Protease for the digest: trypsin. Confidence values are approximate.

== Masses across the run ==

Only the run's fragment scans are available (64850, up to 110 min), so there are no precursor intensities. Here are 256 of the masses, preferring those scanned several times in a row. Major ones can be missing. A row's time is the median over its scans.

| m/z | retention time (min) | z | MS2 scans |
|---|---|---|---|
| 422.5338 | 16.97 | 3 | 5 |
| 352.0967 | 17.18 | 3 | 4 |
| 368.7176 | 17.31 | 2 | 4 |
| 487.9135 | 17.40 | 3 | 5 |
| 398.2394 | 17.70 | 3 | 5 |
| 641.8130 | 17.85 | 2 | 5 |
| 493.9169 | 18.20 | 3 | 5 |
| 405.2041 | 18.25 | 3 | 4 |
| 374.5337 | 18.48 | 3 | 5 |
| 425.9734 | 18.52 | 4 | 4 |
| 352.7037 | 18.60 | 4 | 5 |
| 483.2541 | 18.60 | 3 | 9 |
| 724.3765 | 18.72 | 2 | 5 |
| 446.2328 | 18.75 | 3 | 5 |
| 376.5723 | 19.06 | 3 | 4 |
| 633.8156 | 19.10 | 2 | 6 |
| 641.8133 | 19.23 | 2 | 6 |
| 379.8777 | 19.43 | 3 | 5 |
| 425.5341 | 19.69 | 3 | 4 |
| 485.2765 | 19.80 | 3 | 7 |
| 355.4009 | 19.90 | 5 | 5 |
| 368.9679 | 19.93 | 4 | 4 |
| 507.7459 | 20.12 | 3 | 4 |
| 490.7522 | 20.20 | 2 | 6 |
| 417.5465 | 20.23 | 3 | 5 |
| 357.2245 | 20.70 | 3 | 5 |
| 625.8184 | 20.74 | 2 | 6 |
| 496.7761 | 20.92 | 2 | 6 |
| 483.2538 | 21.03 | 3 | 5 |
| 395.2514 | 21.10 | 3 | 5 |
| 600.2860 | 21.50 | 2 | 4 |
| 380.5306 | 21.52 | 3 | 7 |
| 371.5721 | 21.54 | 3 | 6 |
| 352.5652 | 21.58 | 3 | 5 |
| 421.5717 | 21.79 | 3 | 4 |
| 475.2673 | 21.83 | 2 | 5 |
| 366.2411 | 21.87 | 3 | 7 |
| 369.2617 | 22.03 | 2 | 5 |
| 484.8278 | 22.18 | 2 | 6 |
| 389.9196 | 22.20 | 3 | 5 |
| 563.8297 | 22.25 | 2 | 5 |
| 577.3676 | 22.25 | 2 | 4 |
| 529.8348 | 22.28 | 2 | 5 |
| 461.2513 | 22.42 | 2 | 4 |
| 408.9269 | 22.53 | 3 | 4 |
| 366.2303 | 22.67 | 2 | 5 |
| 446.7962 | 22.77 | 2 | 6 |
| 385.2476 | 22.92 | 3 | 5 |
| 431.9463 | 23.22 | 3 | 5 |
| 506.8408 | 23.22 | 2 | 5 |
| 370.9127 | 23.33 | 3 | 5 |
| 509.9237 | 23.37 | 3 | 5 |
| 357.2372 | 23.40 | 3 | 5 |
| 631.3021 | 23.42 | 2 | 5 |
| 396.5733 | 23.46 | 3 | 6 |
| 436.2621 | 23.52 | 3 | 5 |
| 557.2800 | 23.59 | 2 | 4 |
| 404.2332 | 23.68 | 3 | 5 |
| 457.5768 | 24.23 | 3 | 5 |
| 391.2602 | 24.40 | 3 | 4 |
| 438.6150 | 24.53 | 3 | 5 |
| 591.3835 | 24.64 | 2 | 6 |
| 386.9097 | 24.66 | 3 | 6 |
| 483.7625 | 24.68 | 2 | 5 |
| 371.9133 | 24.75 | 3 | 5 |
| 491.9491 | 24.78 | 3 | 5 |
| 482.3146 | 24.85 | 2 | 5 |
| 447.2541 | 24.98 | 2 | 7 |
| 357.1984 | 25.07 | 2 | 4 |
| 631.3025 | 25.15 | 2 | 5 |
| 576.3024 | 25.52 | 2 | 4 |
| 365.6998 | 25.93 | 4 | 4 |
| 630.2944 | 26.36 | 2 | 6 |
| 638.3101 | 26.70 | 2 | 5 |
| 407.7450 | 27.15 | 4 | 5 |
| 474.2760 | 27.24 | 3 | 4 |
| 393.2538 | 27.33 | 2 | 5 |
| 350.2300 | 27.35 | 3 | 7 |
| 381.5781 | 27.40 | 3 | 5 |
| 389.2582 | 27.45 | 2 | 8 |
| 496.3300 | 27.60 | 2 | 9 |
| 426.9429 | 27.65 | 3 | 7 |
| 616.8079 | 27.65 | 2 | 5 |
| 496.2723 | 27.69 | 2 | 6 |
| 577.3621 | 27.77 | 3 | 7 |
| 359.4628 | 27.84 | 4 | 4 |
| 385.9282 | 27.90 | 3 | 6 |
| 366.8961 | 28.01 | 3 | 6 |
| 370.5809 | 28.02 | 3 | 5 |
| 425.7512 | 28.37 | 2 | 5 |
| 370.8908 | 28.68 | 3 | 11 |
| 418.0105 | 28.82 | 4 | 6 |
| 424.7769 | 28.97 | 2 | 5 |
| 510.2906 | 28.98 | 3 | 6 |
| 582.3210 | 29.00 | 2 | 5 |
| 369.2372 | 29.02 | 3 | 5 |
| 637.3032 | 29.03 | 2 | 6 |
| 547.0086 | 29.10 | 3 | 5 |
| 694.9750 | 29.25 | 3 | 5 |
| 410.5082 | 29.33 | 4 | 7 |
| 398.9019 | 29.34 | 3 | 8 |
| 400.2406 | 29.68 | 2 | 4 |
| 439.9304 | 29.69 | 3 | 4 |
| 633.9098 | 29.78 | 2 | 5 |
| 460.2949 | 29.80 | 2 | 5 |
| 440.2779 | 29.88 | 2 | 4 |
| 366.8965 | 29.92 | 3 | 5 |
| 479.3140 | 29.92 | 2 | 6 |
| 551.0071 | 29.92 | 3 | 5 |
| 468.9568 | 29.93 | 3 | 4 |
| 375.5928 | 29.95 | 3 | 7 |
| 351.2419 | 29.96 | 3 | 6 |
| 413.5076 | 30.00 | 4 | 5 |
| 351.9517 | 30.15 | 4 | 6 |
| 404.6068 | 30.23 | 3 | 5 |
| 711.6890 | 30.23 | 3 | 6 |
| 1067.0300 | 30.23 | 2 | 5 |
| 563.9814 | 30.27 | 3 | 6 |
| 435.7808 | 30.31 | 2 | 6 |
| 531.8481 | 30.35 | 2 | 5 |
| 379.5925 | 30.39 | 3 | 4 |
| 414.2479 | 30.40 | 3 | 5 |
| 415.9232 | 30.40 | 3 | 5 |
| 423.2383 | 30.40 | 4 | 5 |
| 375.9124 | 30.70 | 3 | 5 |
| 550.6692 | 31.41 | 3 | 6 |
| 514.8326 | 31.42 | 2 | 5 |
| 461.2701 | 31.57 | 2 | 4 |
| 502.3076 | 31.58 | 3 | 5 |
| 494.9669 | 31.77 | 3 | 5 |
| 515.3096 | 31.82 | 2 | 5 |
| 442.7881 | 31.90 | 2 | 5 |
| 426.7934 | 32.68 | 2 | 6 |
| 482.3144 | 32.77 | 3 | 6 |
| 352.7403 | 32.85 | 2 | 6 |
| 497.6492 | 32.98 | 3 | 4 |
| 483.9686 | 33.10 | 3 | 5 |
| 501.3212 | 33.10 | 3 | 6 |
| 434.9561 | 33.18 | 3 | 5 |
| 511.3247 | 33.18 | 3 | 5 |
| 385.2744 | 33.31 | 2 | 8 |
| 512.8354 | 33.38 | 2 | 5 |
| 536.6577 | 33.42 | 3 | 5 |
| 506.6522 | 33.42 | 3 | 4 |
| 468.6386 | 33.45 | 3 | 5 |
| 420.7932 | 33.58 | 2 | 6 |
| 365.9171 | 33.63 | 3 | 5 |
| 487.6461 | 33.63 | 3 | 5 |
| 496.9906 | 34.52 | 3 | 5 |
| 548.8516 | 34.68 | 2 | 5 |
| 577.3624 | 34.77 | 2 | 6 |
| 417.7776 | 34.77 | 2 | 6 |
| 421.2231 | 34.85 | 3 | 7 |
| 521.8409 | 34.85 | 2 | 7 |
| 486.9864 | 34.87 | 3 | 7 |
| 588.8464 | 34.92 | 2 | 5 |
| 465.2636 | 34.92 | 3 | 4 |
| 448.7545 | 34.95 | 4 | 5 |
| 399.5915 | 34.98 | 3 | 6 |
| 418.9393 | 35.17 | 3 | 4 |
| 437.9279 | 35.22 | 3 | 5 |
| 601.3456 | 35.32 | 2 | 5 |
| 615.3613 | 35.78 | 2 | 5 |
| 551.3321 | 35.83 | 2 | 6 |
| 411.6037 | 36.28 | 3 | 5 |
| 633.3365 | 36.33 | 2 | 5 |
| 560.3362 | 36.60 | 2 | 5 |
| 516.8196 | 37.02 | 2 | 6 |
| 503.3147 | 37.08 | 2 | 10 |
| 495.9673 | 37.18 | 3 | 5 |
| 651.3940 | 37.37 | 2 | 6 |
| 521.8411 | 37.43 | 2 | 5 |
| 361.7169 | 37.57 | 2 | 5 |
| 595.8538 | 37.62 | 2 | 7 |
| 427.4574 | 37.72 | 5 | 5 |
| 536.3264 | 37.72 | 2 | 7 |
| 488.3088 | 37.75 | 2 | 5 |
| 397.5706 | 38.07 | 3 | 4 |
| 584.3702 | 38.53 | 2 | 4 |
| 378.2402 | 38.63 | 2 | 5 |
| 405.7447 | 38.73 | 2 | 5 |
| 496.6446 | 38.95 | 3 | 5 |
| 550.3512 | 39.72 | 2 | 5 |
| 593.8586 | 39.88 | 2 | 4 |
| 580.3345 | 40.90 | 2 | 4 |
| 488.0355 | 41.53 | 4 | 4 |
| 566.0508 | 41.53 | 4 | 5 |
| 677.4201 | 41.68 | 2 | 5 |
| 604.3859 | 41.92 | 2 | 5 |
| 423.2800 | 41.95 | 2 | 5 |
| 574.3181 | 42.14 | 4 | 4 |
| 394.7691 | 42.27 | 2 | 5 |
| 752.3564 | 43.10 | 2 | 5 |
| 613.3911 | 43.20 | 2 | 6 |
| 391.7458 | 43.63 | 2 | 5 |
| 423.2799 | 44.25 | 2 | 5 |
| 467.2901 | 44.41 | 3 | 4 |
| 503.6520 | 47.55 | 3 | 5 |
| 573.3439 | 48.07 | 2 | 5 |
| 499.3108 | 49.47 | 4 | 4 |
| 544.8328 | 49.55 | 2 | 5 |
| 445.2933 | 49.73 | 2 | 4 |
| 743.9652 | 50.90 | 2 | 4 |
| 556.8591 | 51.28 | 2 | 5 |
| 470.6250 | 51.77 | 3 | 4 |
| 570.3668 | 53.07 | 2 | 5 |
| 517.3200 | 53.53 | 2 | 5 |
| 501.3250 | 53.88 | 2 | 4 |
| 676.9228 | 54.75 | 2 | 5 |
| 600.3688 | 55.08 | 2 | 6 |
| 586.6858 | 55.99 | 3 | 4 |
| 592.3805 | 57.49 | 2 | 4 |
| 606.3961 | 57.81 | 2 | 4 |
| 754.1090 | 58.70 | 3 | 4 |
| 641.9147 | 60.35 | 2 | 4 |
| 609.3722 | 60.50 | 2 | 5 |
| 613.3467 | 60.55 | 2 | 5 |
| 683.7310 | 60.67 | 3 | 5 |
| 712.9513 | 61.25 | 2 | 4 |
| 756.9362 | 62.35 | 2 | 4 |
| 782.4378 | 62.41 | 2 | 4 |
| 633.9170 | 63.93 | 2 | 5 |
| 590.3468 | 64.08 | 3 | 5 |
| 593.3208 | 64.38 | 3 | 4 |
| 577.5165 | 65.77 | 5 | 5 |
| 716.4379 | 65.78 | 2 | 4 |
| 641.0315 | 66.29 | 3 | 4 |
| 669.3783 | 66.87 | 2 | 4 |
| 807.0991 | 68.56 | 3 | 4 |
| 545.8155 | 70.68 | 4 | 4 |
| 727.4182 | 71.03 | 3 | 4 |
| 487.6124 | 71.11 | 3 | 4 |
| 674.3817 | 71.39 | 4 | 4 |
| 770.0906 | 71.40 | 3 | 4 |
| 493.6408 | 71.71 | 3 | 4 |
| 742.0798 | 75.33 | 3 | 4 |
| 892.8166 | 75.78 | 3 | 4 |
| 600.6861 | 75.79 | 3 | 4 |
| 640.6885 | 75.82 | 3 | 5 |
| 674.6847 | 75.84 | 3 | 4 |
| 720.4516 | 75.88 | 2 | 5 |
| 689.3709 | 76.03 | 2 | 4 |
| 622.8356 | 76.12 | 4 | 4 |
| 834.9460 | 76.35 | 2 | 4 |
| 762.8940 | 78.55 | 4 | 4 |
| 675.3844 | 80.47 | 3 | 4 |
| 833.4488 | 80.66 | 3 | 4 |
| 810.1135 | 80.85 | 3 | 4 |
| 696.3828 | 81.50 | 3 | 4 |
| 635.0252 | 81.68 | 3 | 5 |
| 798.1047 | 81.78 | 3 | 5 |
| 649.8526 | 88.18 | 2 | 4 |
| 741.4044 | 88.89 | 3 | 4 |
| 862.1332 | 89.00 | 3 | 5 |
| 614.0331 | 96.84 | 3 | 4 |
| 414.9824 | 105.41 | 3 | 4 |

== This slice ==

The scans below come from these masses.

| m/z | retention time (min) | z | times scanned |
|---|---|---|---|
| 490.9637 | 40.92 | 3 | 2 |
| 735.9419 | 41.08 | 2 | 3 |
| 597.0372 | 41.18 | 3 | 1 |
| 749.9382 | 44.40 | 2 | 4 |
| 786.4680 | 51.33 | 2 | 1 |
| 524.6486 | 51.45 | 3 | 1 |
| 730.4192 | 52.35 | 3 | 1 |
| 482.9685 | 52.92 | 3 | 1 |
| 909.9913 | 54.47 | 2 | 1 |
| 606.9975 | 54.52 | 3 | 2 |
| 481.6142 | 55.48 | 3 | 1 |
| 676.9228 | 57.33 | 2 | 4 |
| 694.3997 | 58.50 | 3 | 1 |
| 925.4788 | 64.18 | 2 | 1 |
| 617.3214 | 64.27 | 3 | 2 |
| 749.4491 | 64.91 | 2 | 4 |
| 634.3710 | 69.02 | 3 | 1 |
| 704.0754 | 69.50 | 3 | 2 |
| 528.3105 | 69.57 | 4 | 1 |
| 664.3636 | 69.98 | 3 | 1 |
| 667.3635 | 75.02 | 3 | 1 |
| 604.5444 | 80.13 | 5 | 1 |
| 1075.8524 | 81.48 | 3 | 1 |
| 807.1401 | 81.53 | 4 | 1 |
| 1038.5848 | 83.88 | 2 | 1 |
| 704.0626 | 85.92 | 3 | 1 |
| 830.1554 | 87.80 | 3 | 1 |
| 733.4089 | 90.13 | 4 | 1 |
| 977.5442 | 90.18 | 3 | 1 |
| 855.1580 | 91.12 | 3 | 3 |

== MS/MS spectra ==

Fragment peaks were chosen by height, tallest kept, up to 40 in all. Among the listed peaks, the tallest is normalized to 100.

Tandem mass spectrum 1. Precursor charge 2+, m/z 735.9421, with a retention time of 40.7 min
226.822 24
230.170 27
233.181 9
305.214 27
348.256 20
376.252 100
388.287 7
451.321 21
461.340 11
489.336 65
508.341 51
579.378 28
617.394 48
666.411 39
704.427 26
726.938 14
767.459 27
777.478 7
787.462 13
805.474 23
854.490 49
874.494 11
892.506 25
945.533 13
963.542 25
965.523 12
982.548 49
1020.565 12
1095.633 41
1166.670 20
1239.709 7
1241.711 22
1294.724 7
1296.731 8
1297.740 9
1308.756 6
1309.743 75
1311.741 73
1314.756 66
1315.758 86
Fragment matches: 376.252 [b1] | 489.336 [b2] | 508.341 [y2] | 982.548 [y7] | 854.490 [y6] | 617.394 [b3] | 1095.633 [y8] | 666.411 [y4] | 579.378 [y3] | 305.214 [cleaved tag] | 767.459 [y5] | 704.427 [b4] | 892.506 [b6] | 963.542 [b7] | 805.474 [b5] | 451.321 [y1] | 348.256 [a1] | 726.938 [parent-H2O^2] | 945.533 [b7-H2O] | 787.462 [b5-H2O] | 965.523 [y7-NH3] | 1020.565 [b8] | 461.340 [a2] | 874.494 [b6-H2O] | 777.478 [a5]
Possible sequences:
  [+304.2071]-AIQSTSAGK[+304.2071] (prob. 0.99)

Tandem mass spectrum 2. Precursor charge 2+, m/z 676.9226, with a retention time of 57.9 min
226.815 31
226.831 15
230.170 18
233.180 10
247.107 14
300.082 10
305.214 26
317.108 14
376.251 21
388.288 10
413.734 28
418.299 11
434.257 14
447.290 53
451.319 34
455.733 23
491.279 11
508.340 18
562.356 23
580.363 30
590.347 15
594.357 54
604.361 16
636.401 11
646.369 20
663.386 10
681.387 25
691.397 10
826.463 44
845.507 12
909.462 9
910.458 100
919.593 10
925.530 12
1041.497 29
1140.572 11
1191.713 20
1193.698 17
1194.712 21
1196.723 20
Fragment matches: 451.319 [y1] | 305.214 [cleaved tag] | 508.340 [y2] | 604.361 [b3] | 434.257 [b1] | 845.507 [b5] | 491.279 [b2] | 636.401 [y3] | 919.593 [y6]
Possible sequences:
  [+304.2071]-EGLLQGK[+304.2071] (prob. 0.90)

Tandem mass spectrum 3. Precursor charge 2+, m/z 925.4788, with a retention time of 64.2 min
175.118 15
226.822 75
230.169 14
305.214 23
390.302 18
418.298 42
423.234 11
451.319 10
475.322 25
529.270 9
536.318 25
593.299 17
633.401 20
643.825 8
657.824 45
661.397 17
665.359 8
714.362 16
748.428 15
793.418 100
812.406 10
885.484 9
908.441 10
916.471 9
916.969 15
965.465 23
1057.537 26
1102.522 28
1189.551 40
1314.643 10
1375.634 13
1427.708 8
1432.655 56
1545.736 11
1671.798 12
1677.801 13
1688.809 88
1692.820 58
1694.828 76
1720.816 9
Fragment matches: 793.418 [y6] | 1432.655 [y12] | 657.824 [b9^2] | 418.298 [b1] | 1189.551 [y10] | 1102.522 [y9] | 1057.537 [b7] | 536.318 [y4] | 475.322 [b2] | 965.465 [y8] | 305.214 [cleaved tag] | 633.401 [a3] | 390.302 [a1] | 661.397 [b3] | 593.299 [b8^2] | 714.362 [b10^2] | 916.969 [parent-NH3^2] | 748.428 [b4] | 175.118 [y1] | 1375.634 [y11] | 423.234 [y3] | 908.441 [y7] | 1314.643 [b9] | 529.270 [b7^2] | 916.471 [parent-H2O^2] | 885.484 [b5] | 665.359 [y5] | 1427.708 [b10]
Possible sequences:
  [+304.2071]-LGWSHGDQEIFTR (prob. 0.99)

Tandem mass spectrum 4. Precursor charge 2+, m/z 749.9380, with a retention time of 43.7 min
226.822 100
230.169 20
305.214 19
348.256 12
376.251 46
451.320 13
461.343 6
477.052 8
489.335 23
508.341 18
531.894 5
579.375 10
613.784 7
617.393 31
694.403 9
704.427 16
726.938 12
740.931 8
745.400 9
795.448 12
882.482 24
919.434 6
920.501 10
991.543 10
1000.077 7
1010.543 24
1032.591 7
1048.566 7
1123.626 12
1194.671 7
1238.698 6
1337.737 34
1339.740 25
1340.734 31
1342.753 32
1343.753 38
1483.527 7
Relative to scan 1, the neutral mass is about 27.99 Da heavier. The peaks in common include that scan's b1, b2, b3, b4, y1, y2 and y3. Shifted by that mass: scan 1's b6 to 920.501, b7 to 991.543, b8 to 1048.566, y4 to 694.403, y5 to 795.448.
Fragment matches: 376.251 [b1] | 617.393 [b3] | 882.482 [y6] | 1010.543 [y7] | 489.335 [b2] | 305.214 [cleaved tag] | 508.341 [y2] | 704.427 [b4] | 451.320 [y1] | 795.448 [y5] | 1123.626 [y8] | 348.256 [a1] | 991.543 [b7] | 579.375 [y3] | 920.501 [b6] | 694.403 [y4] | 740.931 [parent-H2O^2] | 1048.566 [b8] | 461.343 [a2]
Possible sequences:
  [+304.2071]-AIQSTS[+27.9949]AGK[+304.2071] (prob. 0.85)

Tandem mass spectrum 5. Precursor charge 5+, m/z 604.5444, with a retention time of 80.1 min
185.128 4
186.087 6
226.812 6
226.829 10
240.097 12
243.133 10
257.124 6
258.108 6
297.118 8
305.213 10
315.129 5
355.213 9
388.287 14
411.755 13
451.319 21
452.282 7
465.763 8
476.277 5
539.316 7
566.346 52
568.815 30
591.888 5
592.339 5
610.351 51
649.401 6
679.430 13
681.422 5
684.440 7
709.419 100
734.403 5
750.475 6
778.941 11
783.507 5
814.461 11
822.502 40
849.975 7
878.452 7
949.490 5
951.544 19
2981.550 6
Fragment matches: 709.419 [b4] | 566.346 [y2] | 610.351 [b3] | 822.502 [b5] | 451.319 [y1] | 951.544 [b6] | 679.430 [y3] | 240.097 [internal EQ-H2O] | 778.941 [y9^2] | 814.461 [y10^2] | 243.133 [internal LE] | 305.213 [cleaved tag] | 297.118 [internal EQG-H2O] | 452.282 [b1] | 849.975 [y11^2] | 539.316 [b2] | 649.401 [y6^2] | 257.124 [internal QGA] | 186.087 [internal QG] | 258.108 [internal EQ] | 591.888 [y5^2] | 315.129 [internal EQG] | 681.422 [a4] | 592.339 [b3-H2O] | 734.403 [internal DDK[+304.2071]A] | 185.128 [internal AI]
Possible sequences:
  [+304.2071]-FSAVLEQGAIAAGSDDK[+304.2071]AIDK[+304.2071] (prob. 0.99)

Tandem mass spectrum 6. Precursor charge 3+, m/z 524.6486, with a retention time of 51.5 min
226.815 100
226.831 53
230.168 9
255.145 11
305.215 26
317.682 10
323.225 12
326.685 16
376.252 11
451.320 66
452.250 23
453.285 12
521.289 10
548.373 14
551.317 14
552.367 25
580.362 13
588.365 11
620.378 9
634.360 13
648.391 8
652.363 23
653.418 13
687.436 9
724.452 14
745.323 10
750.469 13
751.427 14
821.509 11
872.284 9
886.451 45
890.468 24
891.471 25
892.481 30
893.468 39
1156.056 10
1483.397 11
Fragment matches: 451.320 [y1] | 305.215 [cleaved tag] | 552.367 [y2] | 652.363 [b3] | 452.250 [b1] | 724.452 [y4] | 751.427 [b4] | 551.317 [b2] | 634.360 [b3-H2O] | 653.418 [y3] | 821.509 [y5] | 588.365 [b3-CH4SO] | 687.436 [b4-CH4SO]
Possible sequences:
  [+304.2071]-M[+15.9949]VTVPATTK[+304.2071] (prob. 0.99)

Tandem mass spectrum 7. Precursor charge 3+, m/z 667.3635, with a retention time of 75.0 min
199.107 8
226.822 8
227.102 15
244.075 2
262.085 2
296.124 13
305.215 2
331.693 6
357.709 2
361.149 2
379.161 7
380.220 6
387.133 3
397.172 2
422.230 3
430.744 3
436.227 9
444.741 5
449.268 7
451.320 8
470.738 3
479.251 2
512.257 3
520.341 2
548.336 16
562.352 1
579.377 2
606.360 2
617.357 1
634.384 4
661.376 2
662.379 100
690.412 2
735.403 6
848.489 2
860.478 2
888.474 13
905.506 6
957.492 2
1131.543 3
Fragment matches: 451.320 [y1] | 735.403 [b4] | 905.506 [b6] | 848.489 [b5] | 579.377 [y2] | 606.360 [b3] | 305.215 [cleaved tag] | 690.412 [y3-NH3] | 562.352 [y2-NH3]
Possible sequences:
  [+304.2071]-LGMELGLC[+57.0215]DQQK[+304.2071] (prob. 0.90)

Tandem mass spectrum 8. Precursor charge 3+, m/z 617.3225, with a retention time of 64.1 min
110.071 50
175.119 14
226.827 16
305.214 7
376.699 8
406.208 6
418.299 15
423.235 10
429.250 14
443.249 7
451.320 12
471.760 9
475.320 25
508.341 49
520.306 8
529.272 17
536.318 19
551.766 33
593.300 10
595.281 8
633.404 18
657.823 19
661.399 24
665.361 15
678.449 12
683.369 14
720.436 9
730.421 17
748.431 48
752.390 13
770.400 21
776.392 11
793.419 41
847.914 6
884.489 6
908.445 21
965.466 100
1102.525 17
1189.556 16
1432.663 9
Same neutral mass as scan 3, in a different charge state and at about the same time. The peaks in common include that scan's y4, y5, y6, y7, y8, y9, y10 and y12.
Fragment matches: 965.466 [y8] | 110.071 [imm. H] | 748.431 [b4] | 793.419 [y6] | 551.766 [y9^2] | 475.320 [b2] | 661.399 [b3] | 908.445 [y7] | 657.823 [b9^2] | 536.318 [y4] | 633.404 [a3] | 529.272 [b7^2] | 1102.525 [y9] | 730.421 [b4-H2O] | 1189.556 [y10] | 665.361 [y5] | 418.299 [b1] | 175.119 [y1] | 776.392 [y6-NH3] | 593.300 [b8^2] | 423.235 [y3] | 720.436 [a4] | 1432.663 [y12] | 471.760 [b6^2] | 595.281 [y10^2] | 443.249 [b5^2] | 305.214 [cleaved tag] | 406.208 [y3-NH3]
Possible sequences:
  [+304.2071]-LGWSHGDQEIFTR (prob. 0.99)
Probable co-eluting peptide: [+304.2071]-AGSYSLTDAGLGK[+304.2071] [z=3] - 451.320 [y1] | 508.341 [y2] | 520.306 [b3] | 678.449 [y4] | 683.369 [b4] | 770.400 [b5]

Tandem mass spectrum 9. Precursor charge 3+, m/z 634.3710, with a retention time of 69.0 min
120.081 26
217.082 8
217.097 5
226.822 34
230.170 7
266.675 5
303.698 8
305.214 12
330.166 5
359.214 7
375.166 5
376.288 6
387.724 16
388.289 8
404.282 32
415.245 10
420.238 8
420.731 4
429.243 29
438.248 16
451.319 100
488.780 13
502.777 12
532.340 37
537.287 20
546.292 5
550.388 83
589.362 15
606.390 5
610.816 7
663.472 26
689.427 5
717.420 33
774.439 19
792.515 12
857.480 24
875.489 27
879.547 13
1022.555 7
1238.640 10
Fragment matches: 451.319 [y1] | 550.388 [y2] | 532.340 [b2] | 717.420 [b4] | 404.282 [b1] | 875.489 [b6] | 663.472 [y3] | 120.081 [imm. F] | 857.480 [b6-H2O] | 774.439 [b5] | 438.248 [y9^3] | 589.362 [b3] | 879.547 [y5] | 305.214 [cleaved tag] | 792.515 [y4] | 1238.640 [b9] | 217.082 [internal SE] | 1022.555 [b7] | 376.288 [a1] | 689.427 [a4] | 330.166 [internal SEL]
Possible sequences:
  [+304.2071]-VQGQGTFSELVK[+304.2071] (prob. 0.99)

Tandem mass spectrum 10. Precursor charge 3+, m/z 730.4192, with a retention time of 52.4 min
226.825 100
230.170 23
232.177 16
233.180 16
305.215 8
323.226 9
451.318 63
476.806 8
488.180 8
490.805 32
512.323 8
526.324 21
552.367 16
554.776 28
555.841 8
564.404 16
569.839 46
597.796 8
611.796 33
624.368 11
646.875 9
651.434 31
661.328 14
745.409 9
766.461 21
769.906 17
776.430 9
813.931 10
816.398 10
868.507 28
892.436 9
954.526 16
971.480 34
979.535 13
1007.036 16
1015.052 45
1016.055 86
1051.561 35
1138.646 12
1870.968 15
Fragment matches: 451.318 [y1] | 569.839 [b5^2] | 1051.561 [y7] | 490.805 [b3^2] | 651.434 [y3] | 526.324 [b4^2] | 766.461 [y4] | 769.906 [b9^2] | 954.526 [y6] | 564.404 [y2] | 661.328 [y10-NH3^2] | 646.875 [b7^2] | 488.180 [internal PGMDS] | 305.215 [cleaved tag]
Possible sequences:
  [+304.2071]-K[+304.2071]NEASPGMDSLK[+304.2071] (prob. 0.99)

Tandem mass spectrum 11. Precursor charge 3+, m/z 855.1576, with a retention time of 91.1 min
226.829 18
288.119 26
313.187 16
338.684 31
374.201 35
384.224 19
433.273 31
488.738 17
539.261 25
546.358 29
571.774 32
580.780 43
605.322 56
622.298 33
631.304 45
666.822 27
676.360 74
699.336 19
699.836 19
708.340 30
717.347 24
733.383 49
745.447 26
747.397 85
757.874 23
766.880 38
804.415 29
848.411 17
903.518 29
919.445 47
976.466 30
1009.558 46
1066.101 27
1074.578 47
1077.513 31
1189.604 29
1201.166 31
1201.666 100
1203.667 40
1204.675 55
Fragment matches: 733.383 [y7] | 1074.578 [y10] | 1009.558 [y16^2] | 433.273 [b1] | 1189.604 [y11] | 546.358 [b2] | 903.518 [y14^2] | 1066.101 [y17^2] | 745.447 [b8^2] | 848.411 [y8]
Possible sequences:
  [+304.2071]-QLPDK[+304.2071]AIDLIDEAASSIR (prob. 0.90)

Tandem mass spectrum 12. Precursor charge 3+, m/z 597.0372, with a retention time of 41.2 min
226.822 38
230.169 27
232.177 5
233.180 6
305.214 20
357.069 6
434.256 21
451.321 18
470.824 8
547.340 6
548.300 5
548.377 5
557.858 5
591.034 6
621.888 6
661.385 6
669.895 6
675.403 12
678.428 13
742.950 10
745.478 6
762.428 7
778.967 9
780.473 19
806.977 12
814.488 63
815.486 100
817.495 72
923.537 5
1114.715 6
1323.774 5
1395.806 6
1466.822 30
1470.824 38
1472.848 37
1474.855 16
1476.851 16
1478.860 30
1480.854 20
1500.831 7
Fragment matches: 434.256 [b1] | 305.214 [cleaved tag] | 451.321 [y1] | 678.428 [y7^2] | 675.403 [b3] | 470.824 [y3^2] | 762.428 [b4] | 1114.715 [y5] | 547.340 [b2] | 661.385 [b7-NH3^2] | 591.034 [parent-H2O^3] | 669.895 [b7^2] | 621.888 [y6^2] | 557.858 [y5^2]
Possible sequences:
  [+304.2071]-ELQSSGK[+304.2071]K[+304.2071] (prob. 0.99)

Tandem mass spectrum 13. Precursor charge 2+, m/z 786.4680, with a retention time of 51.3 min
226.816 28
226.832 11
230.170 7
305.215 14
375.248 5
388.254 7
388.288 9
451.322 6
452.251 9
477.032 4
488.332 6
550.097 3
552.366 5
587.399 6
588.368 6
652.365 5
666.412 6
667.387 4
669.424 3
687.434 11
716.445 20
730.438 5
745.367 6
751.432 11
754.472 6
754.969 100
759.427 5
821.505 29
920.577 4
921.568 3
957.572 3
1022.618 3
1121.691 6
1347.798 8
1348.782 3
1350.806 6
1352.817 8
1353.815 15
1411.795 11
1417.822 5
Same neutral mass as scan 6, at another charge and at about the same time. Recurring here: that scan's b1, b3, b4, y1, y2 and y5.
Fragment matches: 821.505 [y5] | 305.215 [cleaved tag] | 687.434 [b4-CH4SO] | 751.432 [b4] | 452.251 [b1] | 588.368 [b3-CH4SO] | 754.472 [parent-CH4SO^2] | 451.322 [y1] | 552.366 [y2] | 652.365 [b3] | 920.577 [y6]
Possible sequences:
  [+304.2071]-M[+15.9949]VTVPATTK[+304.2071] (prob. 0.99)

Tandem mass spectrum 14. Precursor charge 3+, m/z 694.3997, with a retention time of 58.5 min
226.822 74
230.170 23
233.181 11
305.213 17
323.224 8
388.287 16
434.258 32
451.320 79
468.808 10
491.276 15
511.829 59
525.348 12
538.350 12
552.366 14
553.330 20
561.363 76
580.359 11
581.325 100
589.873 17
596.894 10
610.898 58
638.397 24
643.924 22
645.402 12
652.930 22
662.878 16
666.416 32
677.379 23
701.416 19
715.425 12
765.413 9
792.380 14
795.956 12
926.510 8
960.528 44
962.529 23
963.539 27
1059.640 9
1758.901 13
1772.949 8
Fragment matches: 451.320 [y1] | 305.213 [cleaved tag] | 491.276 [b2] | 792.380 [b4] | 552.366 [y2] | 795.956 [y8^2] | 645.402 [y6^2] | 715.425 [y3] | 765.413 [b8^2]
Possible sequences:
  [+304.2071]-ADWDK[+304.2071]AAYTK[+304.2071] (prob. 0.99)

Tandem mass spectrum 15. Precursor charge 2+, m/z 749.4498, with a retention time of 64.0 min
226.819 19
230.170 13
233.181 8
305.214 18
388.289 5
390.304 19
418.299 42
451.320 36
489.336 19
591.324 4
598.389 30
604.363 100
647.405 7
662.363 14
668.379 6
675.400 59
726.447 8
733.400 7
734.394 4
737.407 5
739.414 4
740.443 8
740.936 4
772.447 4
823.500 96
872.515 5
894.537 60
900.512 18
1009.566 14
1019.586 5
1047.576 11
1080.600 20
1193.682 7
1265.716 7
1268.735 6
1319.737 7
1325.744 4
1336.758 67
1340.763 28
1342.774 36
Fragment matches: 604.363 [b3] | 823.500 [y4] | 894.537 [y5] | 675.400 [b4] | 418.299 [b1] | 451.320 [y1] | 598.389 [y2] | 1080.600 [y7] | 489.336 [b2] | 390.304 [a1] | 305.214 [cleaved tag] | 900.512 [b6] | 1009.566 [y6] | 1047.576 [b7] | 740.443 [parent-H2O^2] | 726.447 [y3] | 647.405 [a4] | 872.515 [a6] | 1019.586 [a7] | 772.447 [b5] | 740.936 [parent-NH3^2]
Possible sequences:
  [+304.2071]-LADAPQFK[+304.2071] (prob. 0.99)

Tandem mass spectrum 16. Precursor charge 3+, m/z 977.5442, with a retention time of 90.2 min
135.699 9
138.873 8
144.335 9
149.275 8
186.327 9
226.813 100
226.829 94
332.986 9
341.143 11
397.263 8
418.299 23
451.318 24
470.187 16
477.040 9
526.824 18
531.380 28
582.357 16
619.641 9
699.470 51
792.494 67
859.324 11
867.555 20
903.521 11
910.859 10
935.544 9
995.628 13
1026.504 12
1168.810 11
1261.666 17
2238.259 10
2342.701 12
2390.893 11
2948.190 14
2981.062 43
Fragment matches: 792.494 [y4] | 699.470 [b4] | 531.380 [b2] | 451.318 [y1] | 418.299 [b1] | 867.555 [b6] | 1261.666 [y8] | 582.357 [y2] | 470.187 [internal PDQE] | 903.521 [y5-H2O] | 341.143 [internal PDQ]
Possible sequences:
  [+304.2071]-ILPAPAQGLDFELPDQEPLMK[+304.2071] (prob. 0.90)

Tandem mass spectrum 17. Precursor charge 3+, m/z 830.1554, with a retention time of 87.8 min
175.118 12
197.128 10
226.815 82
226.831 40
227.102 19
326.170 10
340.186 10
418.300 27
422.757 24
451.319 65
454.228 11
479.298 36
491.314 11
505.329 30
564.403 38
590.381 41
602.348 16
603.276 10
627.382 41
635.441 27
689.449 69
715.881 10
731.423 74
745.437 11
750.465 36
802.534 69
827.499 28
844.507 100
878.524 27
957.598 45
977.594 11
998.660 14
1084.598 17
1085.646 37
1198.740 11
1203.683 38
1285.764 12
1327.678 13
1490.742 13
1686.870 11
Fragment matches: 844.507 [b5] | 731.423 [b4] | 451.319 [y1] | 957.598 [b6] | 564.403 [y2] | 1203.683 [y8] | 1085.646 [b7] | 750.465 [y4] | 505.329 [b2] | 418.300 [b1] | 635.441 [y3] | 878.524 [y5] | 227.102 [internal PE] | 602.348 [y8^2] | 1285.764 [b9] | 454.228 [internal PEVQ] | 977.594 [y6] | 1198.740 [b8] | 326.170 [internal PEV] | 340.186 [internal PEL]
Possible sequences:
  [+304.2071]-ISPELLQISPEVQDALK[+304.2071] (prob. 0.99)

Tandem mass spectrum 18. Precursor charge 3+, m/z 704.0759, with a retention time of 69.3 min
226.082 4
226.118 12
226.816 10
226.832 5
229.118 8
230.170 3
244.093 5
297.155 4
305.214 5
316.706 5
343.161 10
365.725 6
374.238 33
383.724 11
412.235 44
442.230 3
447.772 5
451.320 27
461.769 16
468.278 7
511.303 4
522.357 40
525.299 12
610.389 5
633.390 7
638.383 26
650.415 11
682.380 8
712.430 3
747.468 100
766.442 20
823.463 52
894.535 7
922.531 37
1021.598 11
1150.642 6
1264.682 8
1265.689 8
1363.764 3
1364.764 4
Fragment matches: 747.468 [y4] | 823.463 [b5] | 522.357 [y2] | 922.531 [b6] | 374.238 [y4^2] | 451.320 [y1] | 638.383 [b3] | 766.442 [b4] | 226.118 [internal PQ] | 525.299 [b2] | 650.415 [y3] | 1021.598 [b7] | 343.161 [internal VEN] | 1265.689 [b9 iso1] | 229.118 [internal VE] | 1264.682 [b9] | 894.535 [a6] | 468.278 [b1] | 633.390 [y3-NH3] | 365.725 [y4-NH3^2] | 1150.642 [b8] | 610.389 [a3] | 244.093 [internal EN] | 305.214 [cleaved tag] | 297.155 [internal PQA] | 226.082 [internal EN-H2O] | 1364.764 [b10 iso1] | 442.230 [internal VVEN] | 1363.764 [b10]
Possible sequences:
  [+304.2071]-YGIQGVVENVPQAK[+304.2071] (prob. 0.99)

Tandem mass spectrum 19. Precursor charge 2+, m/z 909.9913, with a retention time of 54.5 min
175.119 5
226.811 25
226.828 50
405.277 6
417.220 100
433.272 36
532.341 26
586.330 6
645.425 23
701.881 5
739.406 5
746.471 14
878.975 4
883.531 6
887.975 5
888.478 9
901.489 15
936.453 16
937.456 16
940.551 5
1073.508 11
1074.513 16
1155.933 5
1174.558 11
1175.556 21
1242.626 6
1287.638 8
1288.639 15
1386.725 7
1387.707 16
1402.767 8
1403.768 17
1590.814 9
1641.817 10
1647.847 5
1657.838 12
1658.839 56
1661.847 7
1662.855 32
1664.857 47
Fragment matches: 417.220 [y4] | 433.272 [b1] | 532.341 [b2] | 645.425 [b3] | 937.456 [y9 iso1] | 936.453 [y9] | 746.471 [b4] | 1174.558 [y11] | 1073.508 [y10] | 1402.767 [b10] | 1287.638 [y12] | 405.277 [a1] | 883.531 [b5] | 586.330 [b8-NH3^2] | 940.551 [b6] | 701.881 [b10^2] | 175.119 [y1]
Possible sequences:
  [+304.2071]-QVLTHGFTVDGQGR (prob. 0.99)

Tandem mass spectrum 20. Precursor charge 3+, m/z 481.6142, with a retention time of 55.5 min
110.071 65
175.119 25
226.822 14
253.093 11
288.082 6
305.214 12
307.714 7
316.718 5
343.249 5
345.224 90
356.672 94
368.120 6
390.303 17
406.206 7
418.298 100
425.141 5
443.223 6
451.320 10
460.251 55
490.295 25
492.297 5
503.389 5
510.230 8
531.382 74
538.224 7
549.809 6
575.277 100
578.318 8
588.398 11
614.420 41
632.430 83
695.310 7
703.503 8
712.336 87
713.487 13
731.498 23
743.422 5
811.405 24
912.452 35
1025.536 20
Fragment matches: 418.298 [b1] | 575.277 [y5] | 356.672 [y6^2] | 345.224 [y3] | 712.336 [y6] | 632.430 [b3] | 531.382 [b2] | 110.071 [imm. H] | 460.251 [y4] | 614.420 [b3-H2O] | 912.452 [y8] | 175.119 [y1] | 811.405 [y7] | 731.498 [b4] | 1025.536 [y9] | 390.303 [a1] | 713.487 [b4-H2O] | 305.214 [cleaved tag] | 253.093 [internal HD] | 703.503 [a4] | 578.318 [b8^2] | 695.310 [y6-NH3] | 406.206 [y7^2] | 288.082 [internal DDG] | 549.809 [b7^2] | 443.223 [y4-NH3] | 368.120 [internal HDD] | 425.141 [internal HDDG] | 503.389 [a2] | 492.297 [b6^2]
Possible sequences:
  [+304.2071]-LITVHDDGIR (prob. 0.99)

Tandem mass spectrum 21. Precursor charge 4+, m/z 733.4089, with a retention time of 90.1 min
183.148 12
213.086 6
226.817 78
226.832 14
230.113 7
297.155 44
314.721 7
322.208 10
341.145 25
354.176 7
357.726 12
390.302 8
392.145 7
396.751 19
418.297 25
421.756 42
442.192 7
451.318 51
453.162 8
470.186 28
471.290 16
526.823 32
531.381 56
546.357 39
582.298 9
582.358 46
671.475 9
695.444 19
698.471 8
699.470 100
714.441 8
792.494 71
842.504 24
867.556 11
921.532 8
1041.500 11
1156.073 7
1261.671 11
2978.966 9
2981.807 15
Same neutral mass as scan 16, at another charge and at about the same time. The peaks in common include that scan's b1, b2, b4, b6, y1, y2, y4 and y8.
Fragment matches: 699.470 [b4] | 792.494 [y4] | 531.381 [b2] | 451.318 [y1] | 582.358 [y2] | 297.155 [internal PAQ] | 470.186 [internal PDQE] | 341.145 [internal PDQ] | 418.297 [b1] | 396.751 [y4^2] | 695.444 [y3] | 1261.671 [y8] | 867.556 [b6] | 671.475 [a4] | 390.302 [a1] | 921.532 [y5] | 392.145 [internal DFE] | 354.176 [internal PAQG] | 213.086 [internal PD]
Possible sequences:
  [+304.2071]-ILPAPAQGLDFELPDQEPLMK[+304.2071] (prob. 0.99)

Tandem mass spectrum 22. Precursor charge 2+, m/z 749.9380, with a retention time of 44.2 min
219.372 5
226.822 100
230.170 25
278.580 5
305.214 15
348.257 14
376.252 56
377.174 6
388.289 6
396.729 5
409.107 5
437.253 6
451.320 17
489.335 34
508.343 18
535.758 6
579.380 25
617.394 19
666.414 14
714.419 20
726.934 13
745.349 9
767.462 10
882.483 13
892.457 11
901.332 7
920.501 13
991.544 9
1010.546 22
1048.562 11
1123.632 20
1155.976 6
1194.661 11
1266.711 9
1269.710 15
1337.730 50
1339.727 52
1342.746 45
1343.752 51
Same precursor as scan 4 and at about the same time. A modification may sit on another residue here, which would move the fragments between the two sites. Shared peaks include scan 4's b7, b8, y1, y2, y3, y6, y7 and y8.
Fragment matches: 376.252 [b1] | 489.335 [b2] | 579.380 [y3] | 1010.546 [y7] | 1123.632 [y8] | 714.419 [b4-H2O] | 617.394 [b3] | 508.343 [y2] | 451.320 [y1] | 305.214 [cleaved tag] | 666.414 [y4] | 348.257 [a1] | 882.483 [y6] | 920.501 [b6] | 1048.562 [b8] | 767.462 [y5] | 991.544 [b7]
Possible sequences:
  [+304.2071]-AIQS[+27.9949]TSAGK[+304.2071] (prob. 0.90)

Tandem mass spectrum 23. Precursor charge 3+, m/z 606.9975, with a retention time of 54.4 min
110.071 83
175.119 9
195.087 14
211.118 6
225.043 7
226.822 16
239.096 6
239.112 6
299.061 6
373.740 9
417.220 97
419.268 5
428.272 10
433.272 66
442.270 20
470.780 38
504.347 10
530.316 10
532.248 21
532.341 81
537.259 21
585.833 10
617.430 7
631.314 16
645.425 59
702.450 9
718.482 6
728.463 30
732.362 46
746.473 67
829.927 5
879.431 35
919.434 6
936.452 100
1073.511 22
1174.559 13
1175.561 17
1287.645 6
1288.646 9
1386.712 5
The same neutral mass as scan 19, in a different charge state and at about the same time. Recurring here: that scan's b3, b4, y1, y4, y9, y10, y11 and y12.
Fragment matches: 936.452 [y9] | 417.220 [y4] | 110.071 [imm. H] | 532.341 [b2] | 746.473 [b4] | 433.272 [b1] | 645.425 [b3] | 732.362 [y7] | 470.780 [b6^2] | 879.431 [y8] | 728.463 [b4-H2O] | 1073.511 [y10] | 532.248 [y5] | 537.259 [y10^2] | 442.270 [b5^2] | 1175.561 [y11 iso1] | 631.314 [y6] | 195.087 [internal HG] | 1174.559 [y11] | 585.833 [b8-H2O^2] | 504.347 [a2] | 175.119 [y1] | 1288.646 [y12 iso1] | 617.430 [a3] | 718.482 [a4] | 1287.645 [y12] | 919.434 [y9-NH3] | 239.112 [internal TH] | 211.118 [internal TH-CO] | 1386.712 [y13]
Possible sequences:
  [+304.2071]-QVLTHGFTVDGQGR (prob. 0.99)

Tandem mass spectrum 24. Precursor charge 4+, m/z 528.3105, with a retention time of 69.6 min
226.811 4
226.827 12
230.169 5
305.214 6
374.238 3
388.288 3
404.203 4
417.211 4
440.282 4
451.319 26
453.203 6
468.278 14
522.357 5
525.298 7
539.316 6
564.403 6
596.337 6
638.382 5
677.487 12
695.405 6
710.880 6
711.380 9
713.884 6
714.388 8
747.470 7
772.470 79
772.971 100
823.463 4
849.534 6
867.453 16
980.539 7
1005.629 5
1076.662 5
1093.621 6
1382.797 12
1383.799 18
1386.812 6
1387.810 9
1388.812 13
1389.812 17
Same neutral mass as scan 18, in a different charge state and at about the same time. Shared peaks include that scan's b1, b2, b3, b5, y1, y2, y4 and y4^2.
Fragment matches: 451.319 [y1] | 468.278 [b1] | 747.470 [y4] | 525.298 [b2] | 305.214 [cleaved tag] | 638.382 [b3] | 522.357 [y2] | 440.282 [a1] | 823.463 [b5] | 374.238 [y4^2]
Possible sequences:
  [+304.2071]-YGIQGVVENVPQAK[+304.2071] (prob. 0.98)

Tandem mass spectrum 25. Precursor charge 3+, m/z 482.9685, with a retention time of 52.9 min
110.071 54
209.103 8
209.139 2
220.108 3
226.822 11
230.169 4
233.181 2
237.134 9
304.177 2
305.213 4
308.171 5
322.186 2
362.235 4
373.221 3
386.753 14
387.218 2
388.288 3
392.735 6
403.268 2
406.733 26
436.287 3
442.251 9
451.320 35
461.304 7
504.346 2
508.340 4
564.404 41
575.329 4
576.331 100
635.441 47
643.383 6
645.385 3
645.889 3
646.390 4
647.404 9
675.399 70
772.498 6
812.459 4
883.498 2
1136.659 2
Fragment matches: 576.331 [b3] | 675.399 [b4] | 110.071 [imm. H] | 635.441 [y3] | 564.404 [y2] | 451.320 [y1] | 406.733 [b5^2] | 386.753 [y4^2] | 237.134 [internal VH] | 647.404 [a4] | 442.251 [b6^2] | 209.103 [internal HA] | 461.304 [b2] | 772.498 [y4] | 308.171 [internal VHA] | 305.213 [cleaved tag] | 362.235 [b1] | 812.459 [b5] | 436.287 [y5^2] | 322.186 [internal HAL] | 883.498 [b6] | 209.139 [internal VH-CO]
Possible sequences:
  [+304.2071]-GVDVHALK[+304.2071] (prob. 0.99)

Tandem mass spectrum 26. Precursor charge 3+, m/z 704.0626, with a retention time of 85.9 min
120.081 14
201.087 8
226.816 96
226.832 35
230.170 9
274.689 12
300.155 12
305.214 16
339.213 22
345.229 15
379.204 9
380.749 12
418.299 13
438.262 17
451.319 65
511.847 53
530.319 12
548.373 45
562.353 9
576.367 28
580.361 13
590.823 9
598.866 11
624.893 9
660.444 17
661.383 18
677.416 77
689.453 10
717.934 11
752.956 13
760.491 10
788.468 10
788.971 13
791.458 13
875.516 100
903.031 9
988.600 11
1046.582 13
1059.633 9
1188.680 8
Fragment matches: 875.516 [b6] | 677.416 [y3] | 451.319 [y1] | 548.373 [a3] | 576.367 [b3] | 339.213 [y3^2] | 305.214 [cleaved tag] | 580.361 [y2] | 791.458 [y4] | 418.299 [b1] | 300.155 [internal LAD] | 988.600 [b7] | 689.453 [b4] | 760.491 [b5] | 1059.633 [b8] | 562.353 [y2-H2O] | 201.087 [internal AE] | 1188.680 [b9]
Possible sequences:
  [+304.2071]-LGTLADLAEMNPEK[+304.2071] (prob. 0.99)

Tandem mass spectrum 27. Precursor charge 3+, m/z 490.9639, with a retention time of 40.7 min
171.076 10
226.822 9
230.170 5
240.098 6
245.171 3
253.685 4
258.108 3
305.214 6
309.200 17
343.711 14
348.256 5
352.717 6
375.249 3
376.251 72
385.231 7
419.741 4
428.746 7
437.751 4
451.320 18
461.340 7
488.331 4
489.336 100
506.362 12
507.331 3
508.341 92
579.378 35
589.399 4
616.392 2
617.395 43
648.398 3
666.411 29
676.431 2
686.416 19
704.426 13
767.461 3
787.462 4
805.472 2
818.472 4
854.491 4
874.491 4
Same neutral mass as scan 1, in a different charge state and at about the same time. The peaks in common include that scan's b4, b5, y1, y2, y3, y4, y5 and y6.
Fragment matches: 489.336 [b2] | 508.341 [y2] | 376.251 [b1] | 617.395 [b3] | 579.378 [y3] | 666.411 [y4] | 686.416 [b4-H2O] | 451.320 [y1] | 704.426 [b4] | 461.340 [a2] | 305.214 [cleaved tag] | 348.256 [a1] | 787.462 [b5-H2O] | 589.399 [a3] | 854.491 [y6] | 874.491 [b6-H2O] | 767.461 [y5] | 648.398 [y4-H2O] | 676.431 [a4] | 805.472 [b5]
Possible sequences:
  [+304.2071]-AIQSTSAGK[+304.2071] (prob. 0.99)

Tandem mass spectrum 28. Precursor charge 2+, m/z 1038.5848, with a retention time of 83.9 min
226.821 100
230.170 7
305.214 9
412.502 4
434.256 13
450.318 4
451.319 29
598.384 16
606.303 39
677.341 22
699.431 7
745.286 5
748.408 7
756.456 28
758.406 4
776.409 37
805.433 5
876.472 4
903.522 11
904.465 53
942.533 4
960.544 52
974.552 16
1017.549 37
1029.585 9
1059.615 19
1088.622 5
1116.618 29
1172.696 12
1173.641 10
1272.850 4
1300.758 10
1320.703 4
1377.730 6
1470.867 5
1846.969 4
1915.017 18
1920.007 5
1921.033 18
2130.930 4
Fragment matches: 904.465 [b6] | 960.544 [y6] | 606.303 [b3] | 1017.549 [b7] | 776.409 [b5] | 1116.618 [b8] | 451.319 [y1] | 756.456 [y4] | 677.341 [b4] | 1059.615 [y7] | 598.384 [y2] | 434.256 [b1] | 1172.696 [y8] | 903.522 [y5] | 1173.641 [b9] | 1300.758 [y9] | 305.214 [cleaved tag] | 1029.585 [parent-H2O^2] | 699.431 [y3] | 1377.730 [b11] | 1470.867 [y11] | 1088.622 [a8] | 876.472 [a6] | 942.533 [y6-H2O] | 1320.703 [b10]
Possible sequences:
  [+304.2071]-EGDAVQLVGFGTFK[+304.2071] (prob. 0.99)

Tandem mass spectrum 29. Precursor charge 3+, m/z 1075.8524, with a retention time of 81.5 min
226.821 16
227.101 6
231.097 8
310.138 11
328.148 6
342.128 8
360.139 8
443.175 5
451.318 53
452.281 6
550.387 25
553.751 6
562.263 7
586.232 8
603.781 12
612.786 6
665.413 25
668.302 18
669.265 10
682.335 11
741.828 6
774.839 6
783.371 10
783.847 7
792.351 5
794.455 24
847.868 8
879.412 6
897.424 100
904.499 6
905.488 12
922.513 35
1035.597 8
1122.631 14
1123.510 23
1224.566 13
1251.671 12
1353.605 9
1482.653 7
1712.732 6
Fragment matches: 897.424 [b5] | 451.318 [y1] | 922.513 [y5] | 665.413 [y3] | 550.387 [y2] | 794.455 [y4] | 1123.510 [b7] | 1122.631 [y7] | 1224.566 [b8] | 905.488 [y5-NH3] | 1251.671 [y8] | 682.335 [b3] | 310.138 [internal PET-H2O] | 1353.605 [b9] | 342.128 [internal ETE-H2O] | 586.232 [internal PETEE] | 1035.597 [y6] | 360.139 [internal ETE] | 231.097 [internal ET] | 1482.653 [b10] | 227.101 [internal PE] | 879.412 [b5-H2O] | 904.499 [y5-H2O] | 328.148 [internal PET] | 1712.732 [b12] | 452.281 [b1]
Possible sequences:
  [+304.2071]-FDDTNPETEETEYVESIQEDVK[+304.2071] (prob. 0.99)

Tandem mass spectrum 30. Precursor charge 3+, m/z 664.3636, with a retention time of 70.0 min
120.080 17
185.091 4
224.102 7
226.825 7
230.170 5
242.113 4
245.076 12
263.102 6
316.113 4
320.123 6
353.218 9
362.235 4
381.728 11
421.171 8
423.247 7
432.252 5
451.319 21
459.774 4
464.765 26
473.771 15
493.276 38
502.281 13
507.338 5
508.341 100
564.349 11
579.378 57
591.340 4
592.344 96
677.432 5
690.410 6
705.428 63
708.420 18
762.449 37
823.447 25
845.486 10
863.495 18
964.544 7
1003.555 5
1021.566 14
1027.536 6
Fragment matches: 508.341 [y2] | 592.344 [b3] | 705.428 [b4] | 579.378 [y3] | 493.276 [b2] | 762.449 [b5] | 823.447 [y5] | 451.319 [y1] | 863.495 [b6] | 708.420 [y4] | 120.080 [imm. F] | 1021.566 [b8] | 245.076 [internal DE] | 564.349 [a3] | 845.486 [b6-H2O] | 421.171 [internal TGFD] | 964.544 [b7] | 690.410 [y4-H2O] | 320.123 [internal GFD] | 263.102 [internal FD] | 1027.536 [y7] | 1003.555 [b8-H2O] | 677.432 [a4] | 362.235 [b1] | 316.113 [internal DEA]
Possible sequences:
  [+304.2071]-GMVIGTTGFDEAGK[+304.2071] (prob. 0.99)

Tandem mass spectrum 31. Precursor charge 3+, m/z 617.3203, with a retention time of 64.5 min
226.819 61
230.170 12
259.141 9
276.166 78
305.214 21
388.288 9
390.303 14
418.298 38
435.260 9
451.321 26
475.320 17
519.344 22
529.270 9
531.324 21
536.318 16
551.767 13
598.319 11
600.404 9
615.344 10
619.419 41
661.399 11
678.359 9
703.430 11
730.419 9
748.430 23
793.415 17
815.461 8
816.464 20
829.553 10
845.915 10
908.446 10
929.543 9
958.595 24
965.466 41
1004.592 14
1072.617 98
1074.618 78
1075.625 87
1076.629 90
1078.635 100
Same neutral mass as scan 3, in a different charge state and at about the same time. Recurring here: that scan's b2, b3, b4, b7^2, y4, y6, y7 and y8.
Fragment matches: 276.166 [y2] | 965.466 [y8] | 418.298 [b1] | 748.430 [b4] | 305.214 [cleaved tag] | 475.320 [b2] | 793.415 [y6] | 536.318 [y4] | 390.303 [a1] | 551.767 [y9^2] | 661.399 [b3] | 908.446 [y7] | 259.141 [y2-NH3] | 529.270 [b7^2] | 730.419 [b4-H2O]
Possible sequences:
  [+304.2071]-LGWSHGDQEIFTR (prob. 0.99)

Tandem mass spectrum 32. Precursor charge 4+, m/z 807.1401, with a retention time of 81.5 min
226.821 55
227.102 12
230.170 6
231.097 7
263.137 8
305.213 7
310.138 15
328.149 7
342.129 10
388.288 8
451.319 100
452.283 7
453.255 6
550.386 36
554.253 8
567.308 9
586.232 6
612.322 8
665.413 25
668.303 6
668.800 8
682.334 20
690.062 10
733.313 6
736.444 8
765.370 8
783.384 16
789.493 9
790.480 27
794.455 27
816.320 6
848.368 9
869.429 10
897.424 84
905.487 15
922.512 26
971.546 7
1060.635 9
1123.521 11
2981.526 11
The same neutral mass as scan 29, in a different charge state and at about the same time. Shared peaks include that scan's b3, b5, b7, y1, y2, y3, y4 and y5.
Fragment matches: 451.319 [y1] | 897.424 [b5] | 550.386 [y2] | 794.455 [y4] | 922.512 [y5] | 665.413 [y3] | 682.334 [b3] | 783.384 [b4] | 905.487 [y5-NH3] | 310.138 [internal PET-H2O] | 227.102 [internal PE] | 1123.521 [b7] | 869.429 [a5] | 567.308 [b2] | 765.370 [b4-H2O] | 263.137 [internal YV] | 305.213 [cleaved tag] | 328.149 [internal PET] | 452.283 [b1] | 231.097 [internal ET] | 586.232 [internal PETEE]
Possible sequences:
  [+304.2071]-FDDTNPETEETEYVESIQEDVK[+304.2071] (prob. 0.99)

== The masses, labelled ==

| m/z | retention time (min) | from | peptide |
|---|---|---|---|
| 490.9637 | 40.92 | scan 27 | [+304.2071]-AIQSTSAGK[+304.2071] |
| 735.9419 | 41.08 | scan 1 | [+304.2071]-AIQSTSAGK[+304.2071] |
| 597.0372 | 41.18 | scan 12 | [+304.2071]-ELQSSGK[+304.2071]K[+304.2071] |
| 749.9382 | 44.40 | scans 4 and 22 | [+304.2071]-AIQS[+27.9949]TSAGK[+304.2071] |
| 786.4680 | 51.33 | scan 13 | [+304.2071]-M[+15.9949]VTVPATTK[+304.2071] |
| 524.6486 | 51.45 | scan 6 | [+304.2071]-M[+15.9949]VTVPATTK[+304.2071] |
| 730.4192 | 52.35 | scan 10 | [+304.2071]-K[+304.2071]NEASPGMDSLK[+304.2071] |
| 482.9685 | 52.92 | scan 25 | [+304.2071]-GVDVHALK[+304.2071] |
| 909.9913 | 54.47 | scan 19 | [+304.2071]-QVLTHGFTVDGQGR |
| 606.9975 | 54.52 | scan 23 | [+304.2071]-QVLTHGFTVDGQGR |
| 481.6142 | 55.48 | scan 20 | [+304.2071]-LITVHDDGIR |
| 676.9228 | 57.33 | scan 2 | [+304.2071]-EGLLQGK[+304.2071] |
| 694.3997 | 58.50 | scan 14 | [+304.2071]-ADWDK[+304.2071]AAYTK[+304.2071] |
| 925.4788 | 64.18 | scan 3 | [+304.2071]-LGWSHGDQEIFTR |
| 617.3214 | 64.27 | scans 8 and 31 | [+304.2071]-LGWSHGDQEIFTR |
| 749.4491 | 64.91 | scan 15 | [+304.2071]-LADAPQFK[+304.2071] |
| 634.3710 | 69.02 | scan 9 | [+304.2071]-VQGQGTFSELVK[+304.2071] |
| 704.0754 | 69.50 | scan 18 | [+304.2071]-YGIQGVVENVPQAK[+304.2071] |
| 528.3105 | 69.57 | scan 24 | [+304.2071]-YGIQGVVENVPQAK[+304.2071] |
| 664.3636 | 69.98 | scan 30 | [+304.2071]-GMVIGTTGFDEAGK[+304.2071] |
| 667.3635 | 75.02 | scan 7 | [+304.2071]-LGMELGLC[+57.0215]DQQK[+304.2071] |
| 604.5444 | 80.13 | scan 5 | [+304.2071]-FSAVLEQGAIAAGSDDK[+304.2071]AIDK[+304.2071] |
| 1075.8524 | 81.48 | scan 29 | [+304.2071]-FDDTNPETEETEYVESIQEDVK[+304.2071] |
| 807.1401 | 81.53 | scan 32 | [+304.2071]-FDDTNPETEETEYVESIQEDVK[+304.2071] |
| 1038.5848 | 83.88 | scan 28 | [+304.2071]-EGDAVQLVGFGTFK[+304.2071] |
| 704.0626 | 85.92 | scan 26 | [+304.2071]-LGTLADLAEMNPEK[+304.2071] |
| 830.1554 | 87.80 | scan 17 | [+304.2071]-ISPELLQISPEVQDALK[+304.2071] |
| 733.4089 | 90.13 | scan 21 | [+304.2071]-ILPAPAQGLDFELPDQEPLMK[+304.2071] |
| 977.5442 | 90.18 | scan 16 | [+304.2071]-ILPAPAQGLDFELPDQEPLMK[+304.2071] |
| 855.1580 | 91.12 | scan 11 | [+304.2071]-QLPDK[+304.2071]AIDLIDEAASSIR |